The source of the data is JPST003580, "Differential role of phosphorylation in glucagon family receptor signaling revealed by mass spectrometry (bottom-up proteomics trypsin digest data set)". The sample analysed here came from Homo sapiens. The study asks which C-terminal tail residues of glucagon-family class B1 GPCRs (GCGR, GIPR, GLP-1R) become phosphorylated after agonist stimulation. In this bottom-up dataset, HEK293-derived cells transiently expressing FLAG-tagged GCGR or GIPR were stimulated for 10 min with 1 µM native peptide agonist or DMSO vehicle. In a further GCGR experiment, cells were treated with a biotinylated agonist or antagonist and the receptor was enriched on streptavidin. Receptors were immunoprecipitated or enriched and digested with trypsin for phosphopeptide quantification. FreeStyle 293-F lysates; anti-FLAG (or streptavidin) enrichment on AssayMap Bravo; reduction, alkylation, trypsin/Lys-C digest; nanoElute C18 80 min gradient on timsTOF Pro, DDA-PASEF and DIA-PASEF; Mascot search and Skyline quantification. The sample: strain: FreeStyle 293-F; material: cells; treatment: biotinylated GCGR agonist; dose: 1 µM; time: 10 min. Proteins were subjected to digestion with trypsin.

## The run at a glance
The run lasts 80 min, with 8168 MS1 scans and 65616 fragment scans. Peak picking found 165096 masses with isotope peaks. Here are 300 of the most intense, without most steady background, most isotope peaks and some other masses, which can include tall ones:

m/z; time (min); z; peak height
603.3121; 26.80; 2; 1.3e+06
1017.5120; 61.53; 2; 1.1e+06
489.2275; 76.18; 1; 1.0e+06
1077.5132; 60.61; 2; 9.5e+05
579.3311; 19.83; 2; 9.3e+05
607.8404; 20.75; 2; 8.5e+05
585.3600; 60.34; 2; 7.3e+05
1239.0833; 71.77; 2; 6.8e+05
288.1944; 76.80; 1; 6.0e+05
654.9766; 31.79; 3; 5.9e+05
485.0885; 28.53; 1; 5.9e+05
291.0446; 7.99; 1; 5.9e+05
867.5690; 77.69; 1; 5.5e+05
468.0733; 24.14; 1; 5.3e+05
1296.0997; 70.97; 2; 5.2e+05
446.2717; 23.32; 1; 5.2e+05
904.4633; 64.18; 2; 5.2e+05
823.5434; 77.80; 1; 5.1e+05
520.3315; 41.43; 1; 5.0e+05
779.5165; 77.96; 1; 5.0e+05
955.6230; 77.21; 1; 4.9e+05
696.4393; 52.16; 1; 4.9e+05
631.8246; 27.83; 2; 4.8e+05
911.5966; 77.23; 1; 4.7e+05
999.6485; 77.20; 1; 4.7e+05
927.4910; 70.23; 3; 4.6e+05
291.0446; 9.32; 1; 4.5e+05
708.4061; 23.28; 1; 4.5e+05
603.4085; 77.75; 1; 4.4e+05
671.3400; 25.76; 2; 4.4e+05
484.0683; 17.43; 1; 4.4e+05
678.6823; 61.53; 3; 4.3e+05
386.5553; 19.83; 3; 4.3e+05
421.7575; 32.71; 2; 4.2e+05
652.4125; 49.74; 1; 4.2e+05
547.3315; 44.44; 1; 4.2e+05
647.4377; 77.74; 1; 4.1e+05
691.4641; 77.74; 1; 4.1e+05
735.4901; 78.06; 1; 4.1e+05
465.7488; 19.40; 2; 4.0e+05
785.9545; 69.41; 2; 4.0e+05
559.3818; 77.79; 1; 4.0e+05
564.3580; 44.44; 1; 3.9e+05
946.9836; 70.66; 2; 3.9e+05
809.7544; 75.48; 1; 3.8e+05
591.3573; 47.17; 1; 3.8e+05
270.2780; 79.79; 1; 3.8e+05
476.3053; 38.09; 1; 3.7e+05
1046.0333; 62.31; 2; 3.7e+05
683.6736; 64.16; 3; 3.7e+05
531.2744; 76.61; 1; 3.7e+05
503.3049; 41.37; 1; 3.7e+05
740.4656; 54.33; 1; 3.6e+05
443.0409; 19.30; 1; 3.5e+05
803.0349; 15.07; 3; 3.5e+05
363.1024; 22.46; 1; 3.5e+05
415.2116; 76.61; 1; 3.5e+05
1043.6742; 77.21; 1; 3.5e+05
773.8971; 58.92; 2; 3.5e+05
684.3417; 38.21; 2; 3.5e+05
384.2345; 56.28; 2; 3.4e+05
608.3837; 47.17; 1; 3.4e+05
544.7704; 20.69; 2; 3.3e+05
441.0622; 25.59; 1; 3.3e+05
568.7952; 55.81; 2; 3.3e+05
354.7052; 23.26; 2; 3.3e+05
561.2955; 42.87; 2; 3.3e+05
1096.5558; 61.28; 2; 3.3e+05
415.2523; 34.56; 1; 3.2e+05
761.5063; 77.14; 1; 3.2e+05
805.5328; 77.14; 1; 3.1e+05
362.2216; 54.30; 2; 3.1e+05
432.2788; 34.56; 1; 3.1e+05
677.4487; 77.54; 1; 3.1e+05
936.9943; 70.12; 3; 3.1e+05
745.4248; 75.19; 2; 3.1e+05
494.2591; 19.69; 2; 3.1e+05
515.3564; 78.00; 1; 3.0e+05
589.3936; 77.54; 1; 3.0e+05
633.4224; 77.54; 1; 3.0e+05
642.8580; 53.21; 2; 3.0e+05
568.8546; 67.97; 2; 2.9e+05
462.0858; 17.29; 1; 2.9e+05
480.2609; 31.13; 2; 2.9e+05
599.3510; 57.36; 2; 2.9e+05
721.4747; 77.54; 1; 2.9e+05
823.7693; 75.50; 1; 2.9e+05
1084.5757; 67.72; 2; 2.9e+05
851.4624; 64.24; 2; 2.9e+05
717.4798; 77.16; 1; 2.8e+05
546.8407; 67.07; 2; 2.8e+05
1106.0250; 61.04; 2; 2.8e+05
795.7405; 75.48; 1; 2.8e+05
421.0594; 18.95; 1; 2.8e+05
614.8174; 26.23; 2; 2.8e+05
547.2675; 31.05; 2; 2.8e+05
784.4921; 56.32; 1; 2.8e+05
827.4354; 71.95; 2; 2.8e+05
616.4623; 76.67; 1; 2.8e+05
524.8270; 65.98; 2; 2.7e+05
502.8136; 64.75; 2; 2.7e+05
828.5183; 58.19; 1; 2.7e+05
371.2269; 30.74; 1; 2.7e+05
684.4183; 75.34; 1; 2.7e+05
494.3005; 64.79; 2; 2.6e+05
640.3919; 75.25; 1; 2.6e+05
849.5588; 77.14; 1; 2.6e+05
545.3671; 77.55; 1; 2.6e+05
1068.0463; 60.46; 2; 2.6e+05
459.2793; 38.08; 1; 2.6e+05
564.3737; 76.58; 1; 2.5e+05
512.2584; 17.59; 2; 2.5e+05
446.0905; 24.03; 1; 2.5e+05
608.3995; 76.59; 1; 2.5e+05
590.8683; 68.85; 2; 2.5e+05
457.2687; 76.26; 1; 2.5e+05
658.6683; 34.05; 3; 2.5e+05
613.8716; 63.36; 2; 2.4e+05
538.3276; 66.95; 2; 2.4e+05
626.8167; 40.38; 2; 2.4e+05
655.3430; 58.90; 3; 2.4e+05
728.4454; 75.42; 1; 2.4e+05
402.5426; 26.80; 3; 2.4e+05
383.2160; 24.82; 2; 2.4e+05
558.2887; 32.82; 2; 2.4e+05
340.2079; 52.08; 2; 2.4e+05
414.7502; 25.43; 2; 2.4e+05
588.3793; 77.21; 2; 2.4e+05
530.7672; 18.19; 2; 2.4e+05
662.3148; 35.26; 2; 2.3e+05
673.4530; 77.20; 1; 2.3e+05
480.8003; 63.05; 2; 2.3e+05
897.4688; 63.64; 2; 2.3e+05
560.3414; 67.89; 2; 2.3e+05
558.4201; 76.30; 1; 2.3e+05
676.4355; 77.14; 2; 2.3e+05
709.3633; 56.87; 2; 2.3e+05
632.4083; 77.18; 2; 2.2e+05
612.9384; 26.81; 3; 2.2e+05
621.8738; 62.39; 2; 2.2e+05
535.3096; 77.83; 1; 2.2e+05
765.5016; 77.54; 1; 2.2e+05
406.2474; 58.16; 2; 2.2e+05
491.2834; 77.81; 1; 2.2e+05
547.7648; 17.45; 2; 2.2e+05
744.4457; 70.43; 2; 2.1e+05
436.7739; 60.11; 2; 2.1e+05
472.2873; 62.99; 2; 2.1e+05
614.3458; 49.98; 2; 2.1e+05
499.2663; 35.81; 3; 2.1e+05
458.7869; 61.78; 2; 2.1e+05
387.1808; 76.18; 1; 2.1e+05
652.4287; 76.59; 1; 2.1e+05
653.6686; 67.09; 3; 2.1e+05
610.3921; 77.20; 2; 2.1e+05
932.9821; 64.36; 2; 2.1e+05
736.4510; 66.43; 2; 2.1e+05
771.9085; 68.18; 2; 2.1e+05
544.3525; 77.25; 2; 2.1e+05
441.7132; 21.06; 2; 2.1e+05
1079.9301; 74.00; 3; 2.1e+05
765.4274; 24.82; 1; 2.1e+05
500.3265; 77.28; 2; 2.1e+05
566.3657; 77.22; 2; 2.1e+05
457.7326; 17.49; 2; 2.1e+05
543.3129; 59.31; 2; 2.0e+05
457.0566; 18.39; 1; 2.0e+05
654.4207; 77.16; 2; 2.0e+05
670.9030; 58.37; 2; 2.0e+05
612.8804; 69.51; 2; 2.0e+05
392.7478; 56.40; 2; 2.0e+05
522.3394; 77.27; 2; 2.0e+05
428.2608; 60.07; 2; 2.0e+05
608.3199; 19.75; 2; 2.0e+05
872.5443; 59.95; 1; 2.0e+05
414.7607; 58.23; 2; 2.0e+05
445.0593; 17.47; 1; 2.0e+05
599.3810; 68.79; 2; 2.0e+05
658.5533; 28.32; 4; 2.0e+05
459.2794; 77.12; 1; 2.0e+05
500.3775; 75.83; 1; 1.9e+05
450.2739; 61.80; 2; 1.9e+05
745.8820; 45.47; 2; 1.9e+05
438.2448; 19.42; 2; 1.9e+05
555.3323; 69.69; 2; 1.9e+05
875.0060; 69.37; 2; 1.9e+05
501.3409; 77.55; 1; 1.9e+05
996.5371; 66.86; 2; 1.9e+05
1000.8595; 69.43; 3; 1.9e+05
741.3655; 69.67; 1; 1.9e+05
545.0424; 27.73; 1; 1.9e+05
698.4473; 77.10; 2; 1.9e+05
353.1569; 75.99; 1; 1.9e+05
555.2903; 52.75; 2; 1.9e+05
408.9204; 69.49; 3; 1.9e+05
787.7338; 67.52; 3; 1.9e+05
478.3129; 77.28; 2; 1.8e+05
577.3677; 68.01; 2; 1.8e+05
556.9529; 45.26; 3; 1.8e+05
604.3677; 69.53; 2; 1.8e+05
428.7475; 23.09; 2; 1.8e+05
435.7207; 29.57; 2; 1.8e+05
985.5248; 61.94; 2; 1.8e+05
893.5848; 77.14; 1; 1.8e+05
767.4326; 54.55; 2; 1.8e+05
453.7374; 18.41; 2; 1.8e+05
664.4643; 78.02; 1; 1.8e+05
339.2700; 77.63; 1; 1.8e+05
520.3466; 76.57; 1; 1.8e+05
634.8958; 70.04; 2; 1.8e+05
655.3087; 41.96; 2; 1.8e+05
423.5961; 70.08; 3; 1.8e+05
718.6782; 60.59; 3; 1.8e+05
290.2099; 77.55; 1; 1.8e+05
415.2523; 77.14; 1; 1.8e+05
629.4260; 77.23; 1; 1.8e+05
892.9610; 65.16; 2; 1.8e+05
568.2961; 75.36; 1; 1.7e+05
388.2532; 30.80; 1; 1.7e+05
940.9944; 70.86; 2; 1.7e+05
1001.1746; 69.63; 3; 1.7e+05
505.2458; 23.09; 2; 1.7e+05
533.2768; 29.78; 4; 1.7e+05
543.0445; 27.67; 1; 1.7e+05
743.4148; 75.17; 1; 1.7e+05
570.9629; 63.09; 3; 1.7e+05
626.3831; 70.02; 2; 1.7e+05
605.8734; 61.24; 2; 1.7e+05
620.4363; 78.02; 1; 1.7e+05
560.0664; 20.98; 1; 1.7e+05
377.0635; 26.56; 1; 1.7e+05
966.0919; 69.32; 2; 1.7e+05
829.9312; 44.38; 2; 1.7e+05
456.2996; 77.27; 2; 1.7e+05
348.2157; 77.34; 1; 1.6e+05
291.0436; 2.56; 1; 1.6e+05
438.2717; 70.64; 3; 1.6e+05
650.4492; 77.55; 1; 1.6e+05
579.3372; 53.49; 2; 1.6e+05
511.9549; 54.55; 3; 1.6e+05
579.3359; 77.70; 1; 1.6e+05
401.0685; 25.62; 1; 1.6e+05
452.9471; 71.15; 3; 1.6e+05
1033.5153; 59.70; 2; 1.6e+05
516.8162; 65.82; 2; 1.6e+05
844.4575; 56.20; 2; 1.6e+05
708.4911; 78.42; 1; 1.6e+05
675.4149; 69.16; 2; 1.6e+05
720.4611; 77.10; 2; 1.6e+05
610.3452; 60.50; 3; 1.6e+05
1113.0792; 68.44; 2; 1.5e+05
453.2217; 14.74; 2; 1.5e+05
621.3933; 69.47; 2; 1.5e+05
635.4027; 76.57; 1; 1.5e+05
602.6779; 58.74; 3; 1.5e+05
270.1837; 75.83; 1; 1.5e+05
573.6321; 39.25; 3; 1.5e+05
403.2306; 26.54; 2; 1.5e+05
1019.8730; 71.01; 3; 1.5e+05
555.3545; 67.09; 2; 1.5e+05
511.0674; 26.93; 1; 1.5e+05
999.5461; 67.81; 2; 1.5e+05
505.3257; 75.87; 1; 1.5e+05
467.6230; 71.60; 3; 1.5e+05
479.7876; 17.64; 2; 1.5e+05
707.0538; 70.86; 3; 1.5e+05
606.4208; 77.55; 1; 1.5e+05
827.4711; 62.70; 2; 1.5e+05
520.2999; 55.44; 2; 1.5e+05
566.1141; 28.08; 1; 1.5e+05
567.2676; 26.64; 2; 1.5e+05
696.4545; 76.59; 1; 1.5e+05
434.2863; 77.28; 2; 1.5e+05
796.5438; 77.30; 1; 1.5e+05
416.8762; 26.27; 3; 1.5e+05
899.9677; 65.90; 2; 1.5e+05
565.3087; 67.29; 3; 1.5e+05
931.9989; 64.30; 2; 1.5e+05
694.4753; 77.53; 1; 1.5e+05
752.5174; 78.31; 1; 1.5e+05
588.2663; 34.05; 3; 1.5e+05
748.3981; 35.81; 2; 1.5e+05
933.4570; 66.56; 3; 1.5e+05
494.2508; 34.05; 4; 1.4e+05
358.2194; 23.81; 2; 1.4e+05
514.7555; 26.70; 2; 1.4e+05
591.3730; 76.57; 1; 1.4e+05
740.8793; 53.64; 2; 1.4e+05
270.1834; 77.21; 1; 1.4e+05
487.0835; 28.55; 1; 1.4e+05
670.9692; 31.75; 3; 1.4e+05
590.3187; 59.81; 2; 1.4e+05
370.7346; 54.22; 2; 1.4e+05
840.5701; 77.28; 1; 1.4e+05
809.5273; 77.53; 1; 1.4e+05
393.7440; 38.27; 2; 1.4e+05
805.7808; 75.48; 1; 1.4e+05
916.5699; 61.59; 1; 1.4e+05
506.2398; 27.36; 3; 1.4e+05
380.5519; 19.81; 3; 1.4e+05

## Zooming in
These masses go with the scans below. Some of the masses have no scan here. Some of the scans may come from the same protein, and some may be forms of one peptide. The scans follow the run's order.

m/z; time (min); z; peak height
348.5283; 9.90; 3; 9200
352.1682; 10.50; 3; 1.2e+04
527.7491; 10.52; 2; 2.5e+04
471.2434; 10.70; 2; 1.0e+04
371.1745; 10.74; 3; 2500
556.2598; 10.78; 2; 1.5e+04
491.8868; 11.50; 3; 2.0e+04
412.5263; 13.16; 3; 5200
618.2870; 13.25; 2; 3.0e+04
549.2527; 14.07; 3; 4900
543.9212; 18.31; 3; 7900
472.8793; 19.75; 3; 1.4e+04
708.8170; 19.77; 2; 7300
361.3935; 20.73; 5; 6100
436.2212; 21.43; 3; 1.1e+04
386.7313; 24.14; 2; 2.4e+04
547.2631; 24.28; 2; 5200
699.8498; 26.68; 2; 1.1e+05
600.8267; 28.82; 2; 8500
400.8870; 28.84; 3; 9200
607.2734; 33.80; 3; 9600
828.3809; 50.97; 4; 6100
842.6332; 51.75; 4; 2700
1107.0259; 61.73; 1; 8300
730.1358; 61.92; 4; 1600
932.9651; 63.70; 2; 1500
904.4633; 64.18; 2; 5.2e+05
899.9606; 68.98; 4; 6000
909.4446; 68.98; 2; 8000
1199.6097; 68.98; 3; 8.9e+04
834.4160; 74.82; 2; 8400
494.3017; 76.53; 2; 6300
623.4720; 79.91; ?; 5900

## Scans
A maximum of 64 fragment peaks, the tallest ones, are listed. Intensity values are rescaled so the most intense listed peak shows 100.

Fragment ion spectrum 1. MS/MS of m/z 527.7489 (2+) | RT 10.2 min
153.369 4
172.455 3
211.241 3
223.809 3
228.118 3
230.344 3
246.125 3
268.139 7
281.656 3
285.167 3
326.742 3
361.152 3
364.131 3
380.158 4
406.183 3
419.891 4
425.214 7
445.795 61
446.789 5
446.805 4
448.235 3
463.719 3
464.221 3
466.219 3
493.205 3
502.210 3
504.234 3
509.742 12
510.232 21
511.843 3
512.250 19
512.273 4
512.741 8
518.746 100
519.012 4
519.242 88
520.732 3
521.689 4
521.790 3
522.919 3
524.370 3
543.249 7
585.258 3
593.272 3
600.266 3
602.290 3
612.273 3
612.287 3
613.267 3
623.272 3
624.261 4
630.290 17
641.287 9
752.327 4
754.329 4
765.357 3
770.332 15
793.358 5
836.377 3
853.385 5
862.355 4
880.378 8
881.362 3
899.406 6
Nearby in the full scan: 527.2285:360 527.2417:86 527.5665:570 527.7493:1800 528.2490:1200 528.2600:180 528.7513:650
Matched peaks: {"425.214": "y3+", "512.250": "y4+", "641.287": "y5+", "770.332": "y6+", "463.719": "y7++", "285.167": "b2+", "543.249": "b4+", "630.290": "b5+", "880.378": "b7+", "623.272": "y5-H2O+", "624.261": "y5-NH3+", "752.327": "y6-H2O+", "268.139": "b2-NH3+", "612.273": "b5-H2O+", "602.290": "a5+", "518.746": "prec-H2O++", "519.242": "prec-NH3++", "464.221": "y7++ isotope"}
Matches:
* QREESYSR | 99%

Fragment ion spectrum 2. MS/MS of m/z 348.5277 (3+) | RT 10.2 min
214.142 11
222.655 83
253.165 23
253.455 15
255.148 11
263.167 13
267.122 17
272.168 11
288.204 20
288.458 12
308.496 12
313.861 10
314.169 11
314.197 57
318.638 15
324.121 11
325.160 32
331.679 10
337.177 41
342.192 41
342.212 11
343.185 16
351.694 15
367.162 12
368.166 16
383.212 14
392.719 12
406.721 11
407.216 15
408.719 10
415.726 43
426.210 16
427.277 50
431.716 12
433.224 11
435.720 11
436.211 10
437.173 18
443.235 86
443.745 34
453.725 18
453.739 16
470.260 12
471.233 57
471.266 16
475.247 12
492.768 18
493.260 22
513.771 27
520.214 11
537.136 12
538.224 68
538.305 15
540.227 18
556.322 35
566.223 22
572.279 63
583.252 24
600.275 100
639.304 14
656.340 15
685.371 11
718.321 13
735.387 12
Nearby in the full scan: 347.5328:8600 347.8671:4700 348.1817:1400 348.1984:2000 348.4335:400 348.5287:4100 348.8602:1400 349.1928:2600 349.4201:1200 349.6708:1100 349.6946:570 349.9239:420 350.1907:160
Matched peaks: {"222.655": "y3++", "351.694": "y5++", "415.726": "y6++", "342.192": "b2+", "471.233": "b3+", "600.275": "b4+", "427.277": "y3-NH3+", "214.142": "y3-NH3++", "556.322": "y4-NH3+", "685.371": "y5-NH3+", "343.185": "y5-NH3++", "406.721": "y6-H2O++", "407.216": "y6-NH3++", "325.160": "b2-NH3+", "583.252": "b4-NH3+", "314.197": "a2+", "443.235": "a3+", "572.279": "a4+"}
Matches:
* (cam)-RQEELRR | 80%

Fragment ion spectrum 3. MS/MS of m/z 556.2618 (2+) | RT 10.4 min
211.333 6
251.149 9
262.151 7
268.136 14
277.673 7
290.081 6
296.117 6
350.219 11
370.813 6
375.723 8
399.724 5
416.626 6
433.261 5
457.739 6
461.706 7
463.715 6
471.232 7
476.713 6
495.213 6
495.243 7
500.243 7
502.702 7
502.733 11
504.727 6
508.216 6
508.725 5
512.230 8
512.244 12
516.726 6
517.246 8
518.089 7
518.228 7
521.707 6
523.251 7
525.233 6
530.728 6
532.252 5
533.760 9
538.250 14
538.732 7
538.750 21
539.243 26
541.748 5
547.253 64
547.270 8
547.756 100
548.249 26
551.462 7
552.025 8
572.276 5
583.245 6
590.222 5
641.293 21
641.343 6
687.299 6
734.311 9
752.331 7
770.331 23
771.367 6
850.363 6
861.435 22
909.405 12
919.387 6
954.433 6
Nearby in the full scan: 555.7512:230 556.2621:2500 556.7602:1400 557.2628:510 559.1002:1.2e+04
Against scan 1, this peptide measures about 57.03 Da heavier. The peaks in common include scan 1's y4+, y5+, y6+ and y7++.
Matched peaks: {"262.151": "y2+", "512.244": "y4+", "641.293": "y5+", "770.331": "y6+", "463.715": "y7++", "471.232": "b3+", "687.299": "b5+", "850.363": "b6+", "495.213": "y4-NH3+", "752.331": "y6-H2O+", "909.405": "y7-NH3+", "583.245": "b4-NH3+", "919.387": "b7-H2O+", "547.253": "prec-H2O++", "547.756": "prec-NH3++"}
Matches:
* (cam)-QREESYSR | 85%

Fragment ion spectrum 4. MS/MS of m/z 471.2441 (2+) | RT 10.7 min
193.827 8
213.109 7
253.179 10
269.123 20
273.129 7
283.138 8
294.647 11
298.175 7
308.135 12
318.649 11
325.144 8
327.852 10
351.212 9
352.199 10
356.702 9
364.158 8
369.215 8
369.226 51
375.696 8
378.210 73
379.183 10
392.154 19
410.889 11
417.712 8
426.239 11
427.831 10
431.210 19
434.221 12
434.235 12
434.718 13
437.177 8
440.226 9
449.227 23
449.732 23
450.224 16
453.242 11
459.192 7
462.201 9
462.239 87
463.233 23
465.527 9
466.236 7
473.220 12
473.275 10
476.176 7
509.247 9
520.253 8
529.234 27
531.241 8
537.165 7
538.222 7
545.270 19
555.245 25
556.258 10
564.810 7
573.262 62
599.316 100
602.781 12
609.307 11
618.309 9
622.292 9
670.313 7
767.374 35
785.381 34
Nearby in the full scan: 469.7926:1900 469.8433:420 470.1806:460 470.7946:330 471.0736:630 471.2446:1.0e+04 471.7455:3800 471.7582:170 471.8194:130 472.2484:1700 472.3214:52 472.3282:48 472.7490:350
Matched peaks: {"369.226": "y3+", "599.316": "y5+", "378.210": "y6++", "573.262": "b4+", "670.313": "b5+", "767.374": "b6+", "351.212": "y3-H2O+", "352.199": "y3-NH3+", "453.242": "y4-NH3+", "555.245": "b4-H2O+", "545.270": "a4+", "462.239": "prec-H2O++"}
Matches:
* (cam)-ERETPPR | 40%
* E(cam)RETPPR | 40%
These differ only in where the modification sits.

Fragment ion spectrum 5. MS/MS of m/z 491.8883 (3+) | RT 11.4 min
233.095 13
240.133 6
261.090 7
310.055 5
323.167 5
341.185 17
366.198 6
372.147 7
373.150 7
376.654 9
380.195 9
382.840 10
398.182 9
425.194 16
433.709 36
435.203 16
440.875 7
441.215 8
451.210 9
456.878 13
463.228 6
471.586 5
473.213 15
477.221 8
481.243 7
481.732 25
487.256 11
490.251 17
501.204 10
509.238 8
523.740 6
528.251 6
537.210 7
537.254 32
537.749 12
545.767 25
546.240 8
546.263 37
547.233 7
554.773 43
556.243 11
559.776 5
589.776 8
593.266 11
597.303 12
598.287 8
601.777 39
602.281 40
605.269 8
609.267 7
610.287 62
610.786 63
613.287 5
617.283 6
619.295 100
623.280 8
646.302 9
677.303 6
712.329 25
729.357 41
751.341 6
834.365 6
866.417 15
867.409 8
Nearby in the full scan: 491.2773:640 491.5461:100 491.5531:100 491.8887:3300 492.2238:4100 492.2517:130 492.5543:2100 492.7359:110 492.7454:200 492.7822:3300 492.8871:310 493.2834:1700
Matched peaks: nothing assigned
Matches: no confident match

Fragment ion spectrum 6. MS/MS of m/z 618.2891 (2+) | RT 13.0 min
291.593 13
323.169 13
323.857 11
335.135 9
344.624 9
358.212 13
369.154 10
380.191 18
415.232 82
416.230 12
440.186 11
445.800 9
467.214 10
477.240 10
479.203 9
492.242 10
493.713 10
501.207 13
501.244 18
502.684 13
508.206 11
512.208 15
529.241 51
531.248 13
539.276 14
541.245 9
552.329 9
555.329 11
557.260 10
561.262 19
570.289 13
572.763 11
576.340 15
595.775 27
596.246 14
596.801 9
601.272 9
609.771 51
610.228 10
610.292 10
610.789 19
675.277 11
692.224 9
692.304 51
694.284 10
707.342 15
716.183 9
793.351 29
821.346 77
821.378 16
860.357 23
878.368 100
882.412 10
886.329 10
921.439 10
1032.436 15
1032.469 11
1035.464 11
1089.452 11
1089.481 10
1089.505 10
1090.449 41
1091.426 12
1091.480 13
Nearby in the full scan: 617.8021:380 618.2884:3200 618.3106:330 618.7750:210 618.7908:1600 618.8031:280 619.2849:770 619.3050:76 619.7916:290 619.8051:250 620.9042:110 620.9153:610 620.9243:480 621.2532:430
Matched peaks: {"358.212": "y3+", "415.232": "y4+", "707.342": "y6+", "561.262": "y9++", "529.241": "b4+", "692.304": "b5+", "821.346": "b6+", "878.368": "b7+", "1089.452": "b9+", "512.208": "b4-NH3+", "675.277": "b5-NH3+", "860.357": "b7-H2O+", "479.203": "b8-H2O++", "501.244": "a4+", "793.351": "a6+", "609.771": "prec-NH3++"}
Matches:
* (cam)-GREEYEGPNK | 75%

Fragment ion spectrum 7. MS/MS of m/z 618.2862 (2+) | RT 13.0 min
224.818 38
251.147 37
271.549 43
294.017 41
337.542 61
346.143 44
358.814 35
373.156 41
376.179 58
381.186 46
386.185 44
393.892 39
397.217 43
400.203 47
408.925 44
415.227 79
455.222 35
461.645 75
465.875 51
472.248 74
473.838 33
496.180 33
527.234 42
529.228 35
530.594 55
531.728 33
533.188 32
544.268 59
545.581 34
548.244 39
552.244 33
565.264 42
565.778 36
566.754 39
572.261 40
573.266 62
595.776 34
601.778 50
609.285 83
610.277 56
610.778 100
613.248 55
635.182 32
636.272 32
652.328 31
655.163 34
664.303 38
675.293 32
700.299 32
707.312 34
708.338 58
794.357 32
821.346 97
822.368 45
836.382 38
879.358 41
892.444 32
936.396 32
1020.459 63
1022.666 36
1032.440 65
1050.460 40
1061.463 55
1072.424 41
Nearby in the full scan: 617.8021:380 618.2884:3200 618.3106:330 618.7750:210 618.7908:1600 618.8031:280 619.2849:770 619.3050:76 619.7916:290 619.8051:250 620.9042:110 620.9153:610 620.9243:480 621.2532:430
Matched peaks: {"415.227": "y4+", "544.268": "y5+", "836.382": "y7+", "529.228": "b4+", "821.346": "b6+", "397.217": "y4-H2O+", "527.234": "y5-NH3+", "552.244": "y9-H2O++", "1072.424": "b9-NH3+", "609.285": "prec-H2O++"}
Matches:
* (cam)-GREEYEGPNK | 15%
* GRE(cam)EYEGPNK | 5%
* GREE(cam)YEGPNK | 5%
These differ only in where the modification sits.

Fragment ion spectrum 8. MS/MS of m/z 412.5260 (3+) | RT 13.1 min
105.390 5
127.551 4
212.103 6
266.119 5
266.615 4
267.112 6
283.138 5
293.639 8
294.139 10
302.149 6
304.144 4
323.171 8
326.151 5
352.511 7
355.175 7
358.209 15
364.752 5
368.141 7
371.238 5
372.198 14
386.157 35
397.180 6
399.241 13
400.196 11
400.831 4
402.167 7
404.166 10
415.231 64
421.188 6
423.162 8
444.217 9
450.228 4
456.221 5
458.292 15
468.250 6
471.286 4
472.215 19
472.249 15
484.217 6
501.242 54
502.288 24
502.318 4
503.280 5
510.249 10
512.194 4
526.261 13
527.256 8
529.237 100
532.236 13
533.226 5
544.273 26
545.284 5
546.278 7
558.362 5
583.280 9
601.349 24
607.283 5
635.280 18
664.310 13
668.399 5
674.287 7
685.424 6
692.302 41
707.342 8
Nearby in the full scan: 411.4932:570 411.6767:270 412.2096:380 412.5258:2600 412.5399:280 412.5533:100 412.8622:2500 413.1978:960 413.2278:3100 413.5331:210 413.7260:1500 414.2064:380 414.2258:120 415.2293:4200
Matched peaks: {"358.209": "y3+", "415.231": "y4+", "544.273": "y5+", "707.342": "y6+", "400.196": "b3+", "529.237": "b4+", "692.302": "b5+", "526.261": "y5-H2O+", "674.287": "b5-H2O+", "402.167": "b6-H2O++", "372.198": "a3+", "501.242": "a4+", "664.310": "a5+"}
Matches:
* (cam)-GREEYEGPNK | 65%

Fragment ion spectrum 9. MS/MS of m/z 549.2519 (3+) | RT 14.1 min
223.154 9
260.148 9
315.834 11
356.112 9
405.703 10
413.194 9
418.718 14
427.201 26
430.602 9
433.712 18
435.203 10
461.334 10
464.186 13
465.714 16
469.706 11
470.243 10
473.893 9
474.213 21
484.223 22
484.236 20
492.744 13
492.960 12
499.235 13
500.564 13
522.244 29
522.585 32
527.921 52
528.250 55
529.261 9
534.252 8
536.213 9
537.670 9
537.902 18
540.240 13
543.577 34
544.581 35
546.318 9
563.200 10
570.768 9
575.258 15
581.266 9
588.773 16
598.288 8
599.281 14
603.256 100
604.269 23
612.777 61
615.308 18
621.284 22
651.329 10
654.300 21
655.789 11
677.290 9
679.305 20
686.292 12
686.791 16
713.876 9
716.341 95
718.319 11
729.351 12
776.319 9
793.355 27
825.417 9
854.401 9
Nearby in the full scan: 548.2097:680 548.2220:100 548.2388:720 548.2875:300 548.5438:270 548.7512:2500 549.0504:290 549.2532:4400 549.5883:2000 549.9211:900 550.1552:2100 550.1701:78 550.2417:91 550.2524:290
Matched peaks: {"679.305": "y5+", "793.355": "y6+", "465.714": "y7++", "522.244": "y8++", "474.213": "b3+", "603.256": "b4+", "716.341": "b5+", "427.201": "b6++", "484.223": "b7++", "612.777": "b9++", "686.292": "b10++", "615.308": "y5-CH4SO+", "729.351": "y6-CH4SO+", "776.319": "y6-NH3+", "433.712": "y7-CH4SO++", "604.269": "b9-NH3++", "677.290": "b10-H2O++", "575.258": "a4+", "527.921": "prec-CH4SO+++", "543.577": "prec-NH3+++", "528.250": "prec-CH4SO+++ isotope", "686.791": "b10++ isotope"}
Matches:
* (cam)-RMEELHNQEM(ox)QK | 55%
* RM(cam)EELHNQEM(ox)QK | 5%
* RME(cam)ELHNQEM(ox)QK | 5%
These differ only in where the modification sits.

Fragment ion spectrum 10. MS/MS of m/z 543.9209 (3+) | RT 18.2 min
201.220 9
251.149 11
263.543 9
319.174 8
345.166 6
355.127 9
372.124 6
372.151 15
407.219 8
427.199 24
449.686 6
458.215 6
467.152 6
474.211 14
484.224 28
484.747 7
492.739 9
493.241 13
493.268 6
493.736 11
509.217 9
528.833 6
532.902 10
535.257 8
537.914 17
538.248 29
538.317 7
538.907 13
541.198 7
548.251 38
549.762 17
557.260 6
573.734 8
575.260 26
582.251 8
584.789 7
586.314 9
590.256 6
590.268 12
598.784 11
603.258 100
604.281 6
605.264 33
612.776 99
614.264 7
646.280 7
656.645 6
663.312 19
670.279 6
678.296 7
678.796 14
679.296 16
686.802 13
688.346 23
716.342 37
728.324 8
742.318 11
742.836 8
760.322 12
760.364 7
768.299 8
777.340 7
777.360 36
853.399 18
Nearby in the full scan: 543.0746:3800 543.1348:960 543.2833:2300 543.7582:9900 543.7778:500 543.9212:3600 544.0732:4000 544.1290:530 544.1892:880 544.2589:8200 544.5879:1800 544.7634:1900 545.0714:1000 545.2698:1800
Matched peaks: {"535.257": "y4+", "663.312": "y5+", "777.360": "y6+", "345.166": "b2+", "474.211": "b3+", "603.258": "b4+", "716.342": "b5+", "853.399": "b6+", "427.199": "b6++", "484.224": "b7++", "548.251": "b8++", "612.776": "b9++", "678.296": "b10++", "742.318": "b11++", "646.280": "y5-NH3+", "760.322": "y6-NH3+", "575.260": "a4+", "688.346": "a5+", "537.914": "prec-H2O+++", "538.248": "prec-NH3+++", "251.149": "int LH", "372.151": "int NQE"}
Matches:
* (cam)-RMEELHNQEMQK | 60%
* RM(cam)EELHNQEMQK | 5%
These differ only in where the modification sits.

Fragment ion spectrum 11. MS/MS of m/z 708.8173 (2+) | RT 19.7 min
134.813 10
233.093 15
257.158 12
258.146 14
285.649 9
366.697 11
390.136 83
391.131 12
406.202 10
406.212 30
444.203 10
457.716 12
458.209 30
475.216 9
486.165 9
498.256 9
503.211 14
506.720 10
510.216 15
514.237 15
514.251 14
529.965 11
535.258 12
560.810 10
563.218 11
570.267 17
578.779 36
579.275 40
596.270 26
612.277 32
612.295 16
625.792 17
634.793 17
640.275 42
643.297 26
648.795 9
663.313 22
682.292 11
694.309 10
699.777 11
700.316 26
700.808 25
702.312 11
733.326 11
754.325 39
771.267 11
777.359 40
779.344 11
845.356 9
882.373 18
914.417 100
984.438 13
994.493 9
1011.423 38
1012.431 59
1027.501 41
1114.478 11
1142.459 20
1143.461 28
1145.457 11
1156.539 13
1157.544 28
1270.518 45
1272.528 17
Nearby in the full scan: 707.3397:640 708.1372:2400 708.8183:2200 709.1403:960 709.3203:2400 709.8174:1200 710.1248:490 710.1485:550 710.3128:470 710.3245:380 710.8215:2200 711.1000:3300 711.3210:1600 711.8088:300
Matched peaks: {"406.212": "y3+", "535.258": "y4+", "663.313": "y5+", "777.359": "y6+", "914.417": "y7+", "457.716": "y7++", "1027.501": "y8+", "514.251": "y8++", "1156.539": "y9+", "578.779": "y9++", "643.297": "y10++", "390.136": "b3+", "503.211": "b4+", "640.275": "b5+", "754.325": "b6+", "882.373": "b7+", "1011.423": "b8+", "1142.459": "b9+", "1270.518": "b10+", "258.146": "y2-NH3+", "570.267": "y9-NH3++", "634.793": "y10-NH3++", "563.218": "b9-NH3++", "233.093": "a2+", "700.316": "prec-NH3++", "579.275": "y9++ isotope", "1143.461": "b9+ isotope"}
Matches:
* MEELHNQEMQK | 99%

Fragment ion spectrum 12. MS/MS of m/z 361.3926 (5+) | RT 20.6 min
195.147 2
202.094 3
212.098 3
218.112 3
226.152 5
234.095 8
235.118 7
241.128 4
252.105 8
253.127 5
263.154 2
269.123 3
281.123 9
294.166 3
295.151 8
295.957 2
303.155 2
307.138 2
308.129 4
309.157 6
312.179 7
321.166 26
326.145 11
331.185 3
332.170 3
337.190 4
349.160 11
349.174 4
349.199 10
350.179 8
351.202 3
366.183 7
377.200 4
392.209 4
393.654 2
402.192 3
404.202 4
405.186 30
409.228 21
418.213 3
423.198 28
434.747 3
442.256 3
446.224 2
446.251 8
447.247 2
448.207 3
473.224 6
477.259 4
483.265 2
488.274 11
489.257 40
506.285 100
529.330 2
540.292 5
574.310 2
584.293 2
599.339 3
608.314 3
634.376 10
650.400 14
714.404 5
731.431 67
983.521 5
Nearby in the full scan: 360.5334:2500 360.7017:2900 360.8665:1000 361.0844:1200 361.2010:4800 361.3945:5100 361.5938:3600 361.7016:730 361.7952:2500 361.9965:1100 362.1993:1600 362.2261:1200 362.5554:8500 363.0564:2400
Matched peaks: {"312.179": "y2+", "409.228": "y3+", "506.285": "y4+", "634.376": "y5+", "731.431": "y6+", "434.747": "y7++", "540.292": "y10++", "269.123": "b4+", "366.183": "b5+", "423.198": "b6+", "294.166": "y2-H2O+", "295.151": "y2-NH3+", "392.209": "y3-NH3+", "488.274": "y4-H2O+", "489.257": "y4-NH3+", "714.404": "y6-NH3+", "405.186": "b6-H2O+", "241.128": "a4+", "226.152": "int PK", "235.118": "int HP", "332.170": "int PPH", "349.160": "int PGGH", "574.310": "int PGGHPK"}
Matches:
* PGGGPGLSTPGGHPKPPHR | 99%

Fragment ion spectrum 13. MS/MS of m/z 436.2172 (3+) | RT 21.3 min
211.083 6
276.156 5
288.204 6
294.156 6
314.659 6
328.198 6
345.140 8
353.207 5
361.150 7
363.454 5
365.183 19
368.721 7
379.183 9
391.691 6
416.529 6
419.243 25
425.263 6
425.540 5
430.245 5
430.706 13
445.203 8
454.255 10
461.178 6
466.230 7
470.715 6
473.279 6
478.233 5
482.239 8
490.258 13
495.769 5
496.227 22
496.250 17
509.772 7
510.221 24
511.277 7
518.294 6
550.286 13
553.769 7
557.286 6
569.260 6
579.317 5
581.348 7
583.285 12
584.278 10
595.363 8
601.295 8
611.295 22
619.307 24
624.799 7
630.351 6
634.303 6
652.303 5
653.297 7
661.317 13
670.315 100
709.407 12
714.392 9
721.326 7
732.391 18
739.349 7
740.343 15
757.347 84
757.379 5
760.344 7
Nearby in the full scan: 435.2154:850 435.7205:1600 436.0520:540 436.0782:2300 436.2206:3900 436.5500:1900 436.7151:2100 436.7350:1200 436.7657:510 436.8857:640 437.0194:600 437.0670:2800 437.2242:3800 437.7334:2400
Matched peaks: {"288.204": "y2+", "419.243": "y3+", "550.286": "y4+", "314.659": "b4++", "757.347": "b5+", "379.183": "b5++", "510.221": "b7++", "661.317": "y5-H2O+", "353.207": "b2-NH3+", "482.239": "b3-NH3+", "611.295": "b4-NH3+", "739.349": "b5-H2O+", "740.343": "b5-NH3+"}
Matches:
* (cam)-RREEEMMIR | 65%

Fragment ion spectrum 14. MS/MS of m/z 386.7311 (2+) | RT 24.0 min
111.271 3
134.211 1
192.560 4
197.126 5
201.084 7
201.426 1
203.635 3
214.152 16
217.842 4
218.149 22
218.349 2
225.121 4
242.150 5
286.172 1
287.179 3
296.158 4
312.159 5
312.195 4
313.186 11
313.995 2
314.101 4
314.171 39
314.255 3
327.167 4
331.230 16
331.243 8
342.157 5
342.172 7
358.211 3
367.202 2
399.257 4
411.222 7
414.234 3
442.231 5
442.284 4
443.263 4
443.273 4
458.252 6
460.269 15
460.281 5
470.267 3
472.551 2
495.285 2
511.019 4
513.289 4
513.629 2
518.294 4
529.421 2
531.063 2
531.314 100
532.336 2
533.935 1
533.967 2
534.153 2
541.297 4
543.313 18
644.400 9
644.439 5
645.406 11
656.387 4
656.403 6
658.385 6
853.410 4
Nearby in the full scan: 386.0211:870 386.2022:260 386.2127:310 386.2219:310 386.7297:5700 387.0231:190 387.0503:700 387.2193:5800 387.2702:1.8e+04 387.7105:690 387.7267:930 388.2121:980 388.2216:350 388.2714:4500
Matched peaks: {"218.149": "y2+", "331.230": "y3+", "460.281": "y4+", "531.314": "y5+", "644.400": "y6+", "242.150": "b2+", "313.186": "b3+", "442.231": "b4+", "214.152": "a2+", "414.234": "a4+", "314.171": "int LAE"}
Matches:
* (cam)-ALAEIAK | 85%

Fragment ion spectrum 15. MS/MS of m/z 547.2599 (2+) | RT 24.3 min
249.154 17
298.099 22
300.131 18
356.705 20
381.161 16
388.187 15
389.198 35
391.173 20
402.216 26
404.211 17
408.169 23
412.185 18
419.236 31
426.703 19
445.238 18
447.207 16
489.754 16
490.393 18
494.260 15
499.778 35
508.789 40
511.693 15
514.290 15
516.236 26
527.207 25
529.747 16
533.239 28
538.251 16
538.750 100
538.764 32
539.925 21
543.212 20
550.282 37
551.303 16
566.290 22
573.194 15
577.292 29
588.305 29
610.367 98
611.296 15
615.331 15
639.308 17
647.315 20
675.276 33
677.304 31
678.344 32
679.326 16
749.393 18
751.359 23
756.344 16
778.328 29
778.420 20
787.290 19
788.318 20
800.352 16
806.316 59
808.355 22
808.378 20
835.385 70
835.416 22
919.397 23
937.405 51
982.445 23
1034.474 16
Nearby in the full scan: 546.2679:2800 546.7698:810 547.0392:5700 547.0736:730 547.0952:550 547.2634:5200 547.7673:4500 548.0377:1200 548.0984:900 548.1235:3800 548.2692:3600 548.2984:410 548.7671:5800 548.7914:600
Matched peaks: {"419.236": "y3+", "550.282": "y4+", "679.326": "y5+", "808.378": "y6+", "937.405": "y7+", "675.276": "b5+", "806.316": "b6+", "919.397": "b7+", "402.216": "y3-NH3+", "527.207": "b4-NH3+", "538.251": "prec-H2O++", "538.750": "prec-NH3++"}
Matches:
* REEEMMIR | 99%

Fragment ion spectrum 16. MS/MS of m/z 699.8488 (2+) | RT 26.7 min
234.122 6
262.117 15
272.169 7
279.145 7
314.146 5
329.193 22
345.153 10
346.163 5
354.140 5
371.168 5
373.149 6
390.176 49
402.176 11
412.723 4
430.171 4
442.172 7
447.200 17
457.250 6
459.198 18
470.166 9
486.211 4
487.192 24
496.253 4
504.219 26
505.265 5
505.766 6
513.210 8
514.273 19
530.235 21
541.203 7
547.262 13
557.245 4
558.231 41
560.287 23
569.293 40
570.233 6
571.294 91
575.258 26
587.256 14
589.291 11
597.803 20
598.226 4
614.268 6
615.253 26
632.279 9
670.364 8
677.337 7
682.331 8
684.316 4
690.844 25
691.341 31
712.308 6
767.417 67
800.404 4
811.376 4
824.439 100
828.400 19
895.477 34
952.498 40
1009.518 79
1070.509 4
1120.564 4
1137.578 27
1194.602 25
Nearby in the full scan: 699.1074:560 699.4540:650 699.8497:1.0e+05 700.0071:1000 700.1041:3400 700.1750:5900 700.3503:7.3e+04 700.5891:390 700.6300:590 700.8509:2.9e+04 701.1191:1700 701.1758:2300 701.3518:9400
Matched peaks: {"272.169": "y2+", "329.193": "y3+", "457.250": "y4+", "514.273": "y5+", "571.294": "y6+", "670.364": "y7+", "767.417": "y8+", "824.439": "y9+", "412.723": "y9++", "895.477": "y10+", "952.498": "y11+", "1009.518": "y12+", "505.265": "y12++", "1137.578": "y13+", "569.293": "y13++", "1194.602": "y14+", "597.803": "y14++", "262.117": "b2+", "390.176": "b3+", "447.200": "b4+", "504.219": "b5+", "575.258": "b6+", "632.279": "b7+", "828.400": "b9+", "1070.509": "b12+", "589.291": "y14-NH3++", "373.149": "b3-NH3+", "430.171": "b4-NH3+", "486.211": "b5-H2O+", "487.192": "b5-NH3+", "557.245": "b6-H2O+", "558.231": "b6-NH3+", "614.268": "b7-H2O+", "615.253": "b7-NH3+", "712.308": "b8-NH3+", "811.376": "b9-NH3+", "234.122": "a2+", "547.262": "a6+", "800.404": "a9+", "690.844": "prec-H2O++", "691.341": "prec-NH3++", "314.146": "int QGGA", "496.253": "int PVGGQG", "505.766": "y12++ isotope"}
Matches:
* (cam)-FGQGGAGPVGGQGPR | 45%

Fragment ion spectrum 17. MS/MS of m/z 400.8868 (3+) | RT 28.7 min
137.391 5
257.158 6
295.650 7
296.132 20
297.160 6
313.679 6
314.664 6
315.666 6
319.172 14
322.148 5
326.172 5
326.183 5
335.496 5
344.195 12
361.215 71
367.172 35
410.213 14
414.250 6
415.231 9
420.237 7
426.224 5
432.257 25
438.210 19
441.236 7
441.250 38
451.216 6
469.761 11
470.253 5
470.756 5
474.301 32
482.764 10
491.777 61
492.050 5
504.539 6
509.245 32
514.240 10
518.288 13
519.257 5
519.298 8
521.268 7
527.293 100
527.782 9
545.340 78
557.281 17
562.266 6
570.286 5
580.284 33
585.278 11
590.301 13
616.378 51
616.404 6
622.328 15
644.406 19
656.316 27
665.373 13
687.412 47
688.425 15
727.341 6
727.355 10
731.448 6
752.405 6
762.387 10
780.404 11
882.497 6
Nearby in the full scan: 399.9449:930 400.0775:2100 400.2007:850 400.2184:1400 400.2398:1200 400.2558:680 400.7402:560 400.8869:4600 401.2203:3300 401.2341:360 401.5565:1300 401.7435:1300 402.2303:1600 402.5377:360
Matched peaks: {"361.215": "y3+", "474.301": "y4+", "545.340": "y5+", "616.378": "y6+", "687.412": "y7+", "441.250": "y8++", "491.777": "y9++", "527.293": "y10++", "514.240": "b4+", "585.278": "b5+", "656.316": "b6+", "727.355": "b7+", "257.158": "y2-NH3+", "344.195": "y3-NH3+", "482.764": "y9-H2O++", "518.288": "y10-H2O++", "557.281": "a5+", "367.172": "int ATH(cam)", "438.210": "int ATH(cam)A"}
Matches:
* FATH(cam)AAALSVR | 90%

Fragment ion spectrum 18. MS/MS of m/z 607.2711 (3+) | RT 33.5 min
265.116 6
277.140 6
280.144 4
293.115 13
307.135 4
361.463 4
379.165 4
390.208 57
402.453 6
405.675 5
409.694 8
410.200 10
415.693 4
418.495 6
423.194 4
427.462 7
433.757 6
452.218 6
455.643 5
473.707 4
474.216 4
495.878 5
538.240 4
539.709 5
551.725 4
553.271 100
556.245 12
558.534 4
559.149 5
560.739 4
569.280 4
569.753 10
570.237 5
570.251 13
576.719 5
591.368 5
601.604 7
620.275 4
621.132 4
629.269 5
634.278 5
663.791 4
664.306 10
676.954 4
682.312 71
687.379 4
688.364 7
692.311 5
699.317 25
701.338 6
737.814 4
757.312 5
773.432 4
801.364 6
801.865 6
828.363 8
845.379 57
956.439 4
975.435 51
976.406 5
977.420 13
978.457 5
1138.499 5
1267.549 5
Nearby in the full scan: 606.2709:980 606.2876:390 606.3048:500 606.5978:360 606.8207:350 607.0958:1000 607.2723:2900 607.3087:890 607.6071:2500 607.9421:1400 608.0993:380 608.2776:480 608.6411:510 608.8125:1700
Matched peaks: {"390.208": "y3+", "553.271": "y4+", "277.140": "y4++", "682.312": "y5+", "845.379": "y6+", "423.194": "y6++", "801.364": "y12++", "699.317": "b6+", "975.435": "b8+", "1138.499": "b9+", "569.753": "b9++", "1267.549": "b10+", "634.278": "b10++", "664.306": "y5-H2O+", "828.363": "b7-H2O+", "560.739": "b9-H2O++", "601.604": "prec-NH3+++", "265.116": "int EY-CO", "293.115": "int EY", "379.165": "int YSQ", "570.251": "b9++ isotope", "801.865": "y12++ isotope"}
Matches:
* FAQH(cam)GTFEYEYSQR | 25%
* (cam)-FAQHGTFEYEYSQR | 10%
These differ only in where the modification sits.

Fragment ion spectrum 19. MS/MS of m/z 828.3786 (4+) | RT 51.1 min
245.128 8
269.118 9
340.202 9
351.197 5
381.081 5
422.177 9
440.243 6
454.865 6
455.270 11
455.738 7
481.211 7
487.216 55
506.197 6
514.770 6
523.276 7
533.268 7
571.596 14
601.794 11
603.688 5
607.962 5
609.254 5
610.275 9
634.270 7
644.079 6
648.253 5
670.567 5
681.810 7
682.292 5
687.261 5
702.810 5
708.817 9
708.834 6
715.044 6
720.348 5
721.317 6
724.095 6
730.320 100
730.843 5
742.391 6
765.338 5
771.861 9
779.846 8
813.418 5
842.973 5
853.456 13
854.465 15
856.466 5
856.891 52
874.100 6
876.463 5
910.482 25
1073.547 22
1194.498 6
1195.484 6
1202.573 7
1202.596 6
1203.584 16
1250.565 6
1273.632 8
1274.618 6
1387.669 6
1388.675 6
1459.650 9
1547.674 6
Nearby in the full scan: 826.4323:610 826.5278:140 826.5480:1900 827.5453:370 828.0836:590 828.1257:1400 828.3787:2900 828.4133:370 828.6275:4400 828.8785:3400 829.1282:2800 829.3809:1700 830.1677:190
Matched peaks: {"245.128": "b2+", "455.270": "b4+", "853.456": "b10+", "910.482": "b11+", "1073.547": "b12+", "1202.573": "b13+", "1273.632": "b14+", "1387.669": "b15+", "506.197": "y9-H2O++", "1388.675": "b15+ isotope"}
Matches:
* FPPLGGGGGIGYEANPGVPPATMSGSM(ox)MGSDMVR | 15%
* FPPLGGGGGIGYEANPGVPPATMSGSMM(ox)GSDMVR | 15%
* FPPLGGGGGIGYEANPGVPPATM(ox)SGSMMGSDMVR | 15%
* FPPLGGGGGIGYEANPGVPPATMSGSMMGSDM(ox)VR | 10%
These differ only in where the modification sits.

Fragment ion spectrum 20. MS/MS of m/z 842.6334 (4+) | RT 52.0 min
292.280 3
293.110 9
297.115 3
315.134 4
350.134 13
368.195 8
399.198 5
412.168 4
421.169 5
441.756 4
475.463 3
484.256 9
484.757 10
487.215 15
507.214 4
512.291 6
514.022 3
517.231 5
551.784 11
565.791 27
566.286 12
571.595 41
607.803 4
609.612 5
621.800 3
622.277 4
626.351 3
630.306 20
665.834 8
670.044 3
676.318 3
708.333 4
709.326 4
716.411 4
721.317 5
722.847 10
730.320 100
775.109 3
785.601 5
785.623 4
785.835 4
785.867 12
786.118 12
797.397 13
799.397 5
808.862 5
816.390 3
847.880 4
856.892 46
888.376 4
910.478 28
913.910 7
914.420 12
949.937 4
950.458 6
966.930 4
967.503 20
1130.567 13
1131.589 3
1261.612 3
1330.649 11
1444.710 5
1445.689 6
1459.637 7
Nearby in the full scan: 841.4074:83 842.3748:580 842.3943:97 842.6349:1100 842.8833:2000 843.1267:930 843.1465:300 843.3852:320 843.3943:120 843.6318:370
Matched peaks: {"507.214": "y9++", "913.910": "y18++", "399.198": "b3+", "512.291": "b4+", "797.397": "b9+", "910.478": "b10+", "967.503": "b11+", "1130.567": "b12+", "1330.649": "b14+", "1444.710": "b15+"}
Matches:
* (cam)-FPPLGGGGGIGYEANPGVPPATM(ox)SGSMMGSDMVR | 15%
* (cam)-FPPLGGGGGIGYEANPGVPPATMSGSMM(ox)GSDMVR | 10%
* (cam)-FPPLGGGGGIGYEANPGVPPATMSGSM(ox)MGSDMVR | 10%
These differ only in where the modification sits.

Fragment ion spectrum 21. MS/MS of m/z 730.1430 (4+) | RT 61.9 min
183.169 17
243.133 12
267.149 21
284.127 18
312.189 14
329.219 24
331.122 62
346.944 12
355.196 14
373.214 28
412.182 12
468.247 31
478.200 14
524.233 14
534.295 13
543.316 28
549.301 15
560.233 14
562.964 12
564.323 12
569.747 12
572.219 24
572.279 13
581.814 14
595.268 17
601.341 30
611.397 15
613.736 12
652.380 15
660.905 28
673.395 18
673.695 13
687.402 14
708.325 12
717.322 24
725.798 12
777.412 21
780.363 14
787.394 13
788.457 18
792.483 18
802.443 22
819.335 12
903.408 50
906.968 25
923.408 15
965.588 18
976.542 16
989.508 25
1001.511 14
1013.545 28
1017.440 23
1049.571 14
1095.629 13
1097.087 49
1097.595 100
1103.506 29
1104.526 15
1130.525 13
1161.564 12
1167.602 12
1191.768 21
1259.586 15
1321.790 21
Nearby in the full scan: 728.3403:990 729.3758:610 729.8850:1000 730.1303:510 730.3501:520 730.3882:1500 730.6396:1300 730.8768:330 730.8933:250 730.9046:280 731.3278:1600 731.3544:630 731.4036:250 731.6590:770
Matched peaks: {"373.214": "y3+", "543.316": "y5+", "787.394": "y7+", "1017.440": "y9+", "1130.525": "y10+", "1191.768": "b11+", "660.905": "b12++", "355.196": "y3-H2O+", "652.380": "b12-NH3++"}
Matches:
* LLTTTPRPVIVEPLEQLDDEDGLPEK | 80%

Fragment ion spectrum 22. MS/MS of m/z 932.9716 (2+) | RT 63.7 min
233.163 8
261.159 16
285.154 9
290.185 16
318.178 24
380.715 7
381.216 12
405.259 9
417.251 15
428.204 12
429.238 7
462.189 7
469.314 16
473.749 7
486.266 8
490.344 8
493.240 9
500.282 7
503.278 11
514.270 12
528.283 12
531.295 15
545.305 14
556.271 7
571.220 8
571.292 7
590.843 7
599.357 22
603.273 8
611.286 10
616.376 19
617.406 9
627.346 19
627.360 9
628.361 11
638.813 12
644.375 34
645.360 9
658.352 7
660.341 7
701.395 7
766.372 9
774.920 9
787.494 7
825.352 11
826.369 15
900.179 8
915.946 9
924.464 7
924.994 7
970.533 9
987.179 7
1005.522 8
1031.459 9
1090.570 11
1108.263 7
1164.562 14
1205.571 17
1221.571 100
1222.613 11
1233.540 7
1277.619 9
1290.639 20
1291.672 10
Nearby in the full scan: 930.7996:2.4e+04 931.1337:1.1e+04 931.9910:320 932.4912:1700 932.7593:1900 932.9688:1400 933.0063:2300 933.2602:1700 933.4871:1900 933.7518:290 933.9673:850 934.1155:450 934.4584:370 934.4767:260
Matched peaks: {"825.352": "y6+", "1221.571": "y10+", "611.286": "y10++", "261.159": "b2+", "417.251": "b4+", "531.295": "b5+", "644.375": "b6+", "514.270": "b5-NH3+", "627.346": "b6-NH3+", "233.163": "a2+", "924.464": "prec-NH3++", "285.154": "int GNL"}
Matches:
* LFVGNLPADITED(cam)EFK | 10%
* LFVGNLPADITEDE(cam)FK | 10%
* LFVGNLPADITE(cam)DEFK | 10%
These differ only in where the modification sits.

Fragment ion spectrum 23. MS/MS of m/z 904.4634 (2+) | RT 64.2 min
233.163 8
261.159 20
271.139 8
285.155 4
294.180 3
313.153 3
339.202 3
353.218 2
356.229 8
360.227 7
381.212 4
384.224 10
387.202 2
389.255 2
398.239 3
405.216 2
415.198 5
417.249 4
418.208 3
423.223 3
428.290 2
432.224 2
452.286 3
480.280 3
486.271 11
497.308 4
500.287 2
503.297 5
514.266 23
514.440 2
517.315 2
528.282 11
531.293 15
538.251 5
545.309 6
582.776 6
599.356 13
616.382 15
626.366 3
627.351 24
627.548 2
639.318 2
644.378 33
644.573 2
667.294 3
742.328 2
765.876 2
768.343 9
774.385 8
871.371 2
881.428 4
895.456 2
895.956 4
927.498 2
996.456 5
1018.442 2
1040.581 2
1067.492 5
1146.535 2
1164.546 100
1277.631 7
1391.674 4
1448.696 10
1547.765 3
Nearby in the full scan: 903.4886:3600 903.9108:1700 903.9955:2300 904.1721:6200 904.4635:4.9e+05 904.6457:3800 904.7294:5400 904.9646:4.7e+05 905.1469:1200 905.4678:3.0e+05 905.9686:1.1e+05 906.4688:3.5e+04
Matched peaks: {"294.180": "y2+", "423.223": "y3+", "538.251": "y4+", "667.294": "y5+", "768.343": "y6+", "881.428": "y7+", "996.456": "y8+", "1067.492": "y9+", "1164.546": "y10+", "582.776": "y10++", "1277.631": "y11+", "639.318": "y11++", "1391.674": "y12+", "1448.696": "y13+", "1547.765": "y14+", "774.385": "y14++", "261.159": "b2+", "360.227": "b3+", "417.249": "b4+", "531.293": "b5+", "644.378": "b6+", "927.498": "b9+", "1040.581": "b10+", "405.216": "y3-H2O+", "1146.535": "y10-H2O+", "765.876": "y14-NH3++", "514.266": "b5-NH3+", "626.366": "b6-H2O+", "627.351": "b6-NH3+", "233.163": "a2+", "389.255": "a4+", "503.297": "a5+", "616.382": "a6+", "895.456": "prec-H2O++", "895.956": "prec-NH3++", "271.139": "int VGN", "285.155": "int GNL", "384.224": "int VGNL", "418.208": "int FVGN"}
Matches:
* LFVGNLPADITEDEFK | 99%

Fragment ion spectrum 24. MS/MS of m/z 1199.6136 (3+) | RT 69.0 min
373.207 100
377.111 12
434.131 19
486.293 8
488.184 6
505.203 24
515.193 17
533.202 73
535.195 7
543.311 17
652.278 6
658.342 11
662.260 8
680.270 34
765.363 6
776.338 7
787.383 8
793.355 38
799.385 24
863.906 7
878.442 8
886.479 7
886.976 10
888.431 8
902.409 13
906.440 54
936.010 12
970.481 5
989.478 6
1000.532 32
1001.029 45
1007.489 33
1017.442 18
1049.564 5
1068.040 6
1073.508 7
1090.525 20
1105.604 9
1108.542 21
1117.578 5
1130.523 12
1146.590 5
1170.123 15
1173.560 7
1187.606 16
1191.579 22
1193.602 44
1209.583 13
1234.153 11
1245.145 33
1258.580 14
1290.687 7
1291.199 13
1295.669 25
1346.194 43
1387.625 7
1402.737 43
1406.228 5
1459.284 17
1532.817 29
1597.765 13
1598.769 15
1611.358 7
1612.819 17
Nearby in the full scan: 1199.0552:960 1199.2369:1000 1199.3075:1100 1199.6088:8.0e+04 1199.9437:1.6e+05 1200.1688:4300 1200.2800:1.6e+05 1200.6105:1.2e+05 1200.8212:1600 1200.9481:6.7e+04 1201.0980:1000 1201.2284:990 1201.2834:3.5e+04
Matched peaks: {"373.207": "y3+", "486.293": "y4+", "543.311": "y5+", "658.342": "y6+", "787.383": "y7+", "902.409": "y8+", "1017.442": "y9+", "1130.523": "y10+", "1258.580": "y11+", "1387.625": "y12+", "1597.765": "y14+", "799.385": "y14++", "863.906": "y15++", "1068.040": "y19++", "1245.145": "y22++", "1295.669": "y23++", "1346.194": "y24++", "1402.737": "y25++", "1459.284": "y26++", "1532.817": "y27++", "377.111": "b3+", "434.131": "b4+", "533.202": "b5+", "680.270": "b6+", "793.355": "b7+", "906.440": "b8+", "1007.489": "b9+", "1108.542": "b10+", "1209.583": "b11+", "886.479": "b16++", "936.010": "b17++", "1000.532": "b18++", "1105.604": "b20++", "1170.123": "b21++", "1234.153": "b22++", "1290.687": "b23++", "1612.819": "b29++", "515.193": "b5-H2O+", "662.260": "b6-H2O+", "888.431": "b8-H2O+", "989.478": "b9-H2O+", "1090.525": "b10-H2O+", "1191.579": "b11-H2O+", "652.278": "a6+", "765.363": "a7+", "878.442": "a8+", "1193.602": "prec-H2O+++", "886.976": "b16++ isotope", "1001.029": "b18++ isotope", "1291.199": "b23++ isotope", "1598.769": "y14+ isotope"}
Matches:
* C(cam)SEGVFLLTTTPRPVIVEPLEQLDDEDGLPEK | 99%

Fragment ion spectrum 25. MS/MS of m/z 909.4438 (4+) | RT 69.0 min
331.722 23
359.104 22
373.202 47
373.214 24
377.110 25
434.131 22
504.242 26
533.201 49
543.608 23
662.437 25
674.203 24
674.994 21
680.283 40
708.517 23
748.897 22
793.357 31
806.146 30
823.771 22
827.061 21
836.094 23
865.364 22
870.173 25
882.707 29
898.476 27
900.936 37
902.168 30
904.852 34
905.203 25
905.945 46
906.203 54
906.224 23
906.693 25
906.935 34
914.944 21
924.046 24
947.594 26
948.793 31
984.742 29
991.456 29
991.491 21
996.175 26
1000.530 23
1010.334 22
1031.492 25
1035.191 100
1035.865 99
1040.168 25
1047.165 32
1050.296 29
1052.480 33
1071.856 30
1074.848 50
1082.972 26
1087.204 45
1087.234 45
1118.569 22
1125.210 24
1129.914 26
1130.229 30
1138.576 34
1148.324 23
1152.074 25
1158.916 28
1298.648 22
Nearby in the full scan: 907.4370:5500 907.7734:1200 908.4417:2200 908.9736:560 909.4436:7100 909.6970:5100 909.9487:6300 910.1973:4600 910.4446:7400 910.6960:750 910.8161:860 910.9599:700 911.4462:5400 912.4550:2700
Matched peaks: {"373.202": "y3+", "1129.914": "y30+++", "1158.916": "y31+++", "377.110": "b3+", "434.131": "b4+", "533.201": "b5+", "680.283": "b6+", "793.357": "b7+", "1000.530": "b18++", "359.104": "b3-H2O+", "905.203": "prec-NH3++++"}
Matches:
* C(cam)SEGVFLLTTTPRPVIVEPLEQLDDEDGLPEK, carrying a calcium ion in place of two protons (+37.947 Da) at an undetermined site | 40%

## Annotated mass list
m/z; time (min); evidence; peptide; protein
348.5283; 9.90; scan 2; (cam)-RQEELRR (uncertain); SFPQ (or a close relative), if the peptide is right
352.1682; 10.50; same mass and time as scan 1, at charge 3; QREESYSR; SFPQ
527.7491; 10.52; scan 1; QREESYSR; SFPQ
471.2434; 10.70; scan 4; (cam)-ERETPPR (only a guess); SFPQ, if the peptide is right
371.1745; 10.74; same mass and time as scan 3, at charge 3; (cam)-QREESYSR; SFPQ
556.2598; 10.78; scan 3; (cam)-QREESYSR; SFPQ
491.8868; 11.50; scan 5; unlabelled; -
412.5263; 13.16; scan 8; (cam)-GREEYEGPNK (uncertain); SFPQ, if the peptide is right
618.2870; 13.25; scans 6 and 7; (cam)-GREEYEGPNK (uncertain); SFPQ, if the peptide is right
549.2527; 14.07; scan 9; (cam)-RMEELHNQEM(ox)QK (uncertain); SFPQ, if the peptide is right
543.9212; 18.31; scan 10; (cam)-RMEELHNQEMQK (uncertain); SFPQ, if the peptide is right
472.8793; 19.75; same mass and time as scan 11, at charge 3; MEELHNQEMQK; SFPQ
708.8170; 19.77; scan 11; MEELHNQEMQK; SFPQ
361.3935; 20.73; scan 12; PGGGPGLSTPGGHPKPPHR; SFPQ
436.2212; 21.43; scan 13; (cam)-RREEEMMIR (uncertain); SFPQ, if the peptide is right
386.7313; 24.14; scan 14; (cam)-ALAEIAK; SFPQ (or a close relative)
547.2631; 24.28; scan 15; REEEMMIR; SFPQ
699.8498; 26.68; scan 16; (cam)-FGQGGAGPVGGQGPR (only a guess); SFPQ, if the peptide is right
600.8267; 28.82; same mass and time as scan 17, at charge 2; FATH(cam)AAALSVR; SFPQ
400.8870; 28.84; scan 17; FATH(cam)AAALSVR; SFPQ
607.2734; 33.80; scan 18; FAQH(cam)GTFEYEYSQR (only a guess); SFPQ, if the peptide is right
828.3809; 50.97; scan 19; FPPLGGGGGIGYEANPGVPPATMSGSM(ox)MGSDMVR (only a guess); a variant or close relative of SFPQ, if the peptide is right
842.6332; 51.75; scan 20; (cam)-FPPLGGGGGIGYEANPGVPPATM(ox)SGSMMGSDMVR (only a guess); a variant or close relative of SFPQ, if the peptide is right
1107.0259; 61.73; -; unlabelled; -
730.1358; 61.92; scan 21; LLTTTPRPVIVEPLEQLDDEDGLPEK (uncertain); SFPQ, if the peptide is right
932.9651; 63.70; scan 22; LFVGNLPADITED(cam)EFK (only a guess); SFPQ, if the peptide is right
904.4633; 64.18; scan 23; LFVGNLPADITEDEFK; SFPQ
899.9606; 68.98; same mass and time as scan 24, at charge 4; C(cam)SEGVFLLTTTPRPVIVEPLEQLDDEDGLPEK; SFPQ
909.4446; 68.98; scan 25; C(cam)SEGVFLLTTTPRPVIVEPLEQLDDEDGLPEK + a calcium ion in place of two protons (+37.947 Da) (site open) (only a guess); SFPQ, if the peptide is right
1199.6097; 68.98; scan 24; C(cam)SEGVFLLTTTPRPVIVEPLEQLDDEDGLPEK; SFPQ
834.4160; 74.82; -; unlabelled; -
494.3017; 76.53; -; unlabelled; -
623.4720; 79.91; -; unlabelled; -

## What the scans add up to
- Scans 1, 3, 11, 12, 14, 15, 17, 23 and 24: 8 peptides of Splicing factor, proline- and glutamine-rich (SFPQ, P23246). These scans cover residues 218-236, 299-314, 343-349, 366-376, 431-462, 549-559, 574-581 and 592-599 of its 707 residues. 1 of the peptides could also come from a close relative. Scans 2, 4, 6, 7, 8, 9, 10, 13, 16, 18, 19, 20, 21, 22 and 25 may belong here too.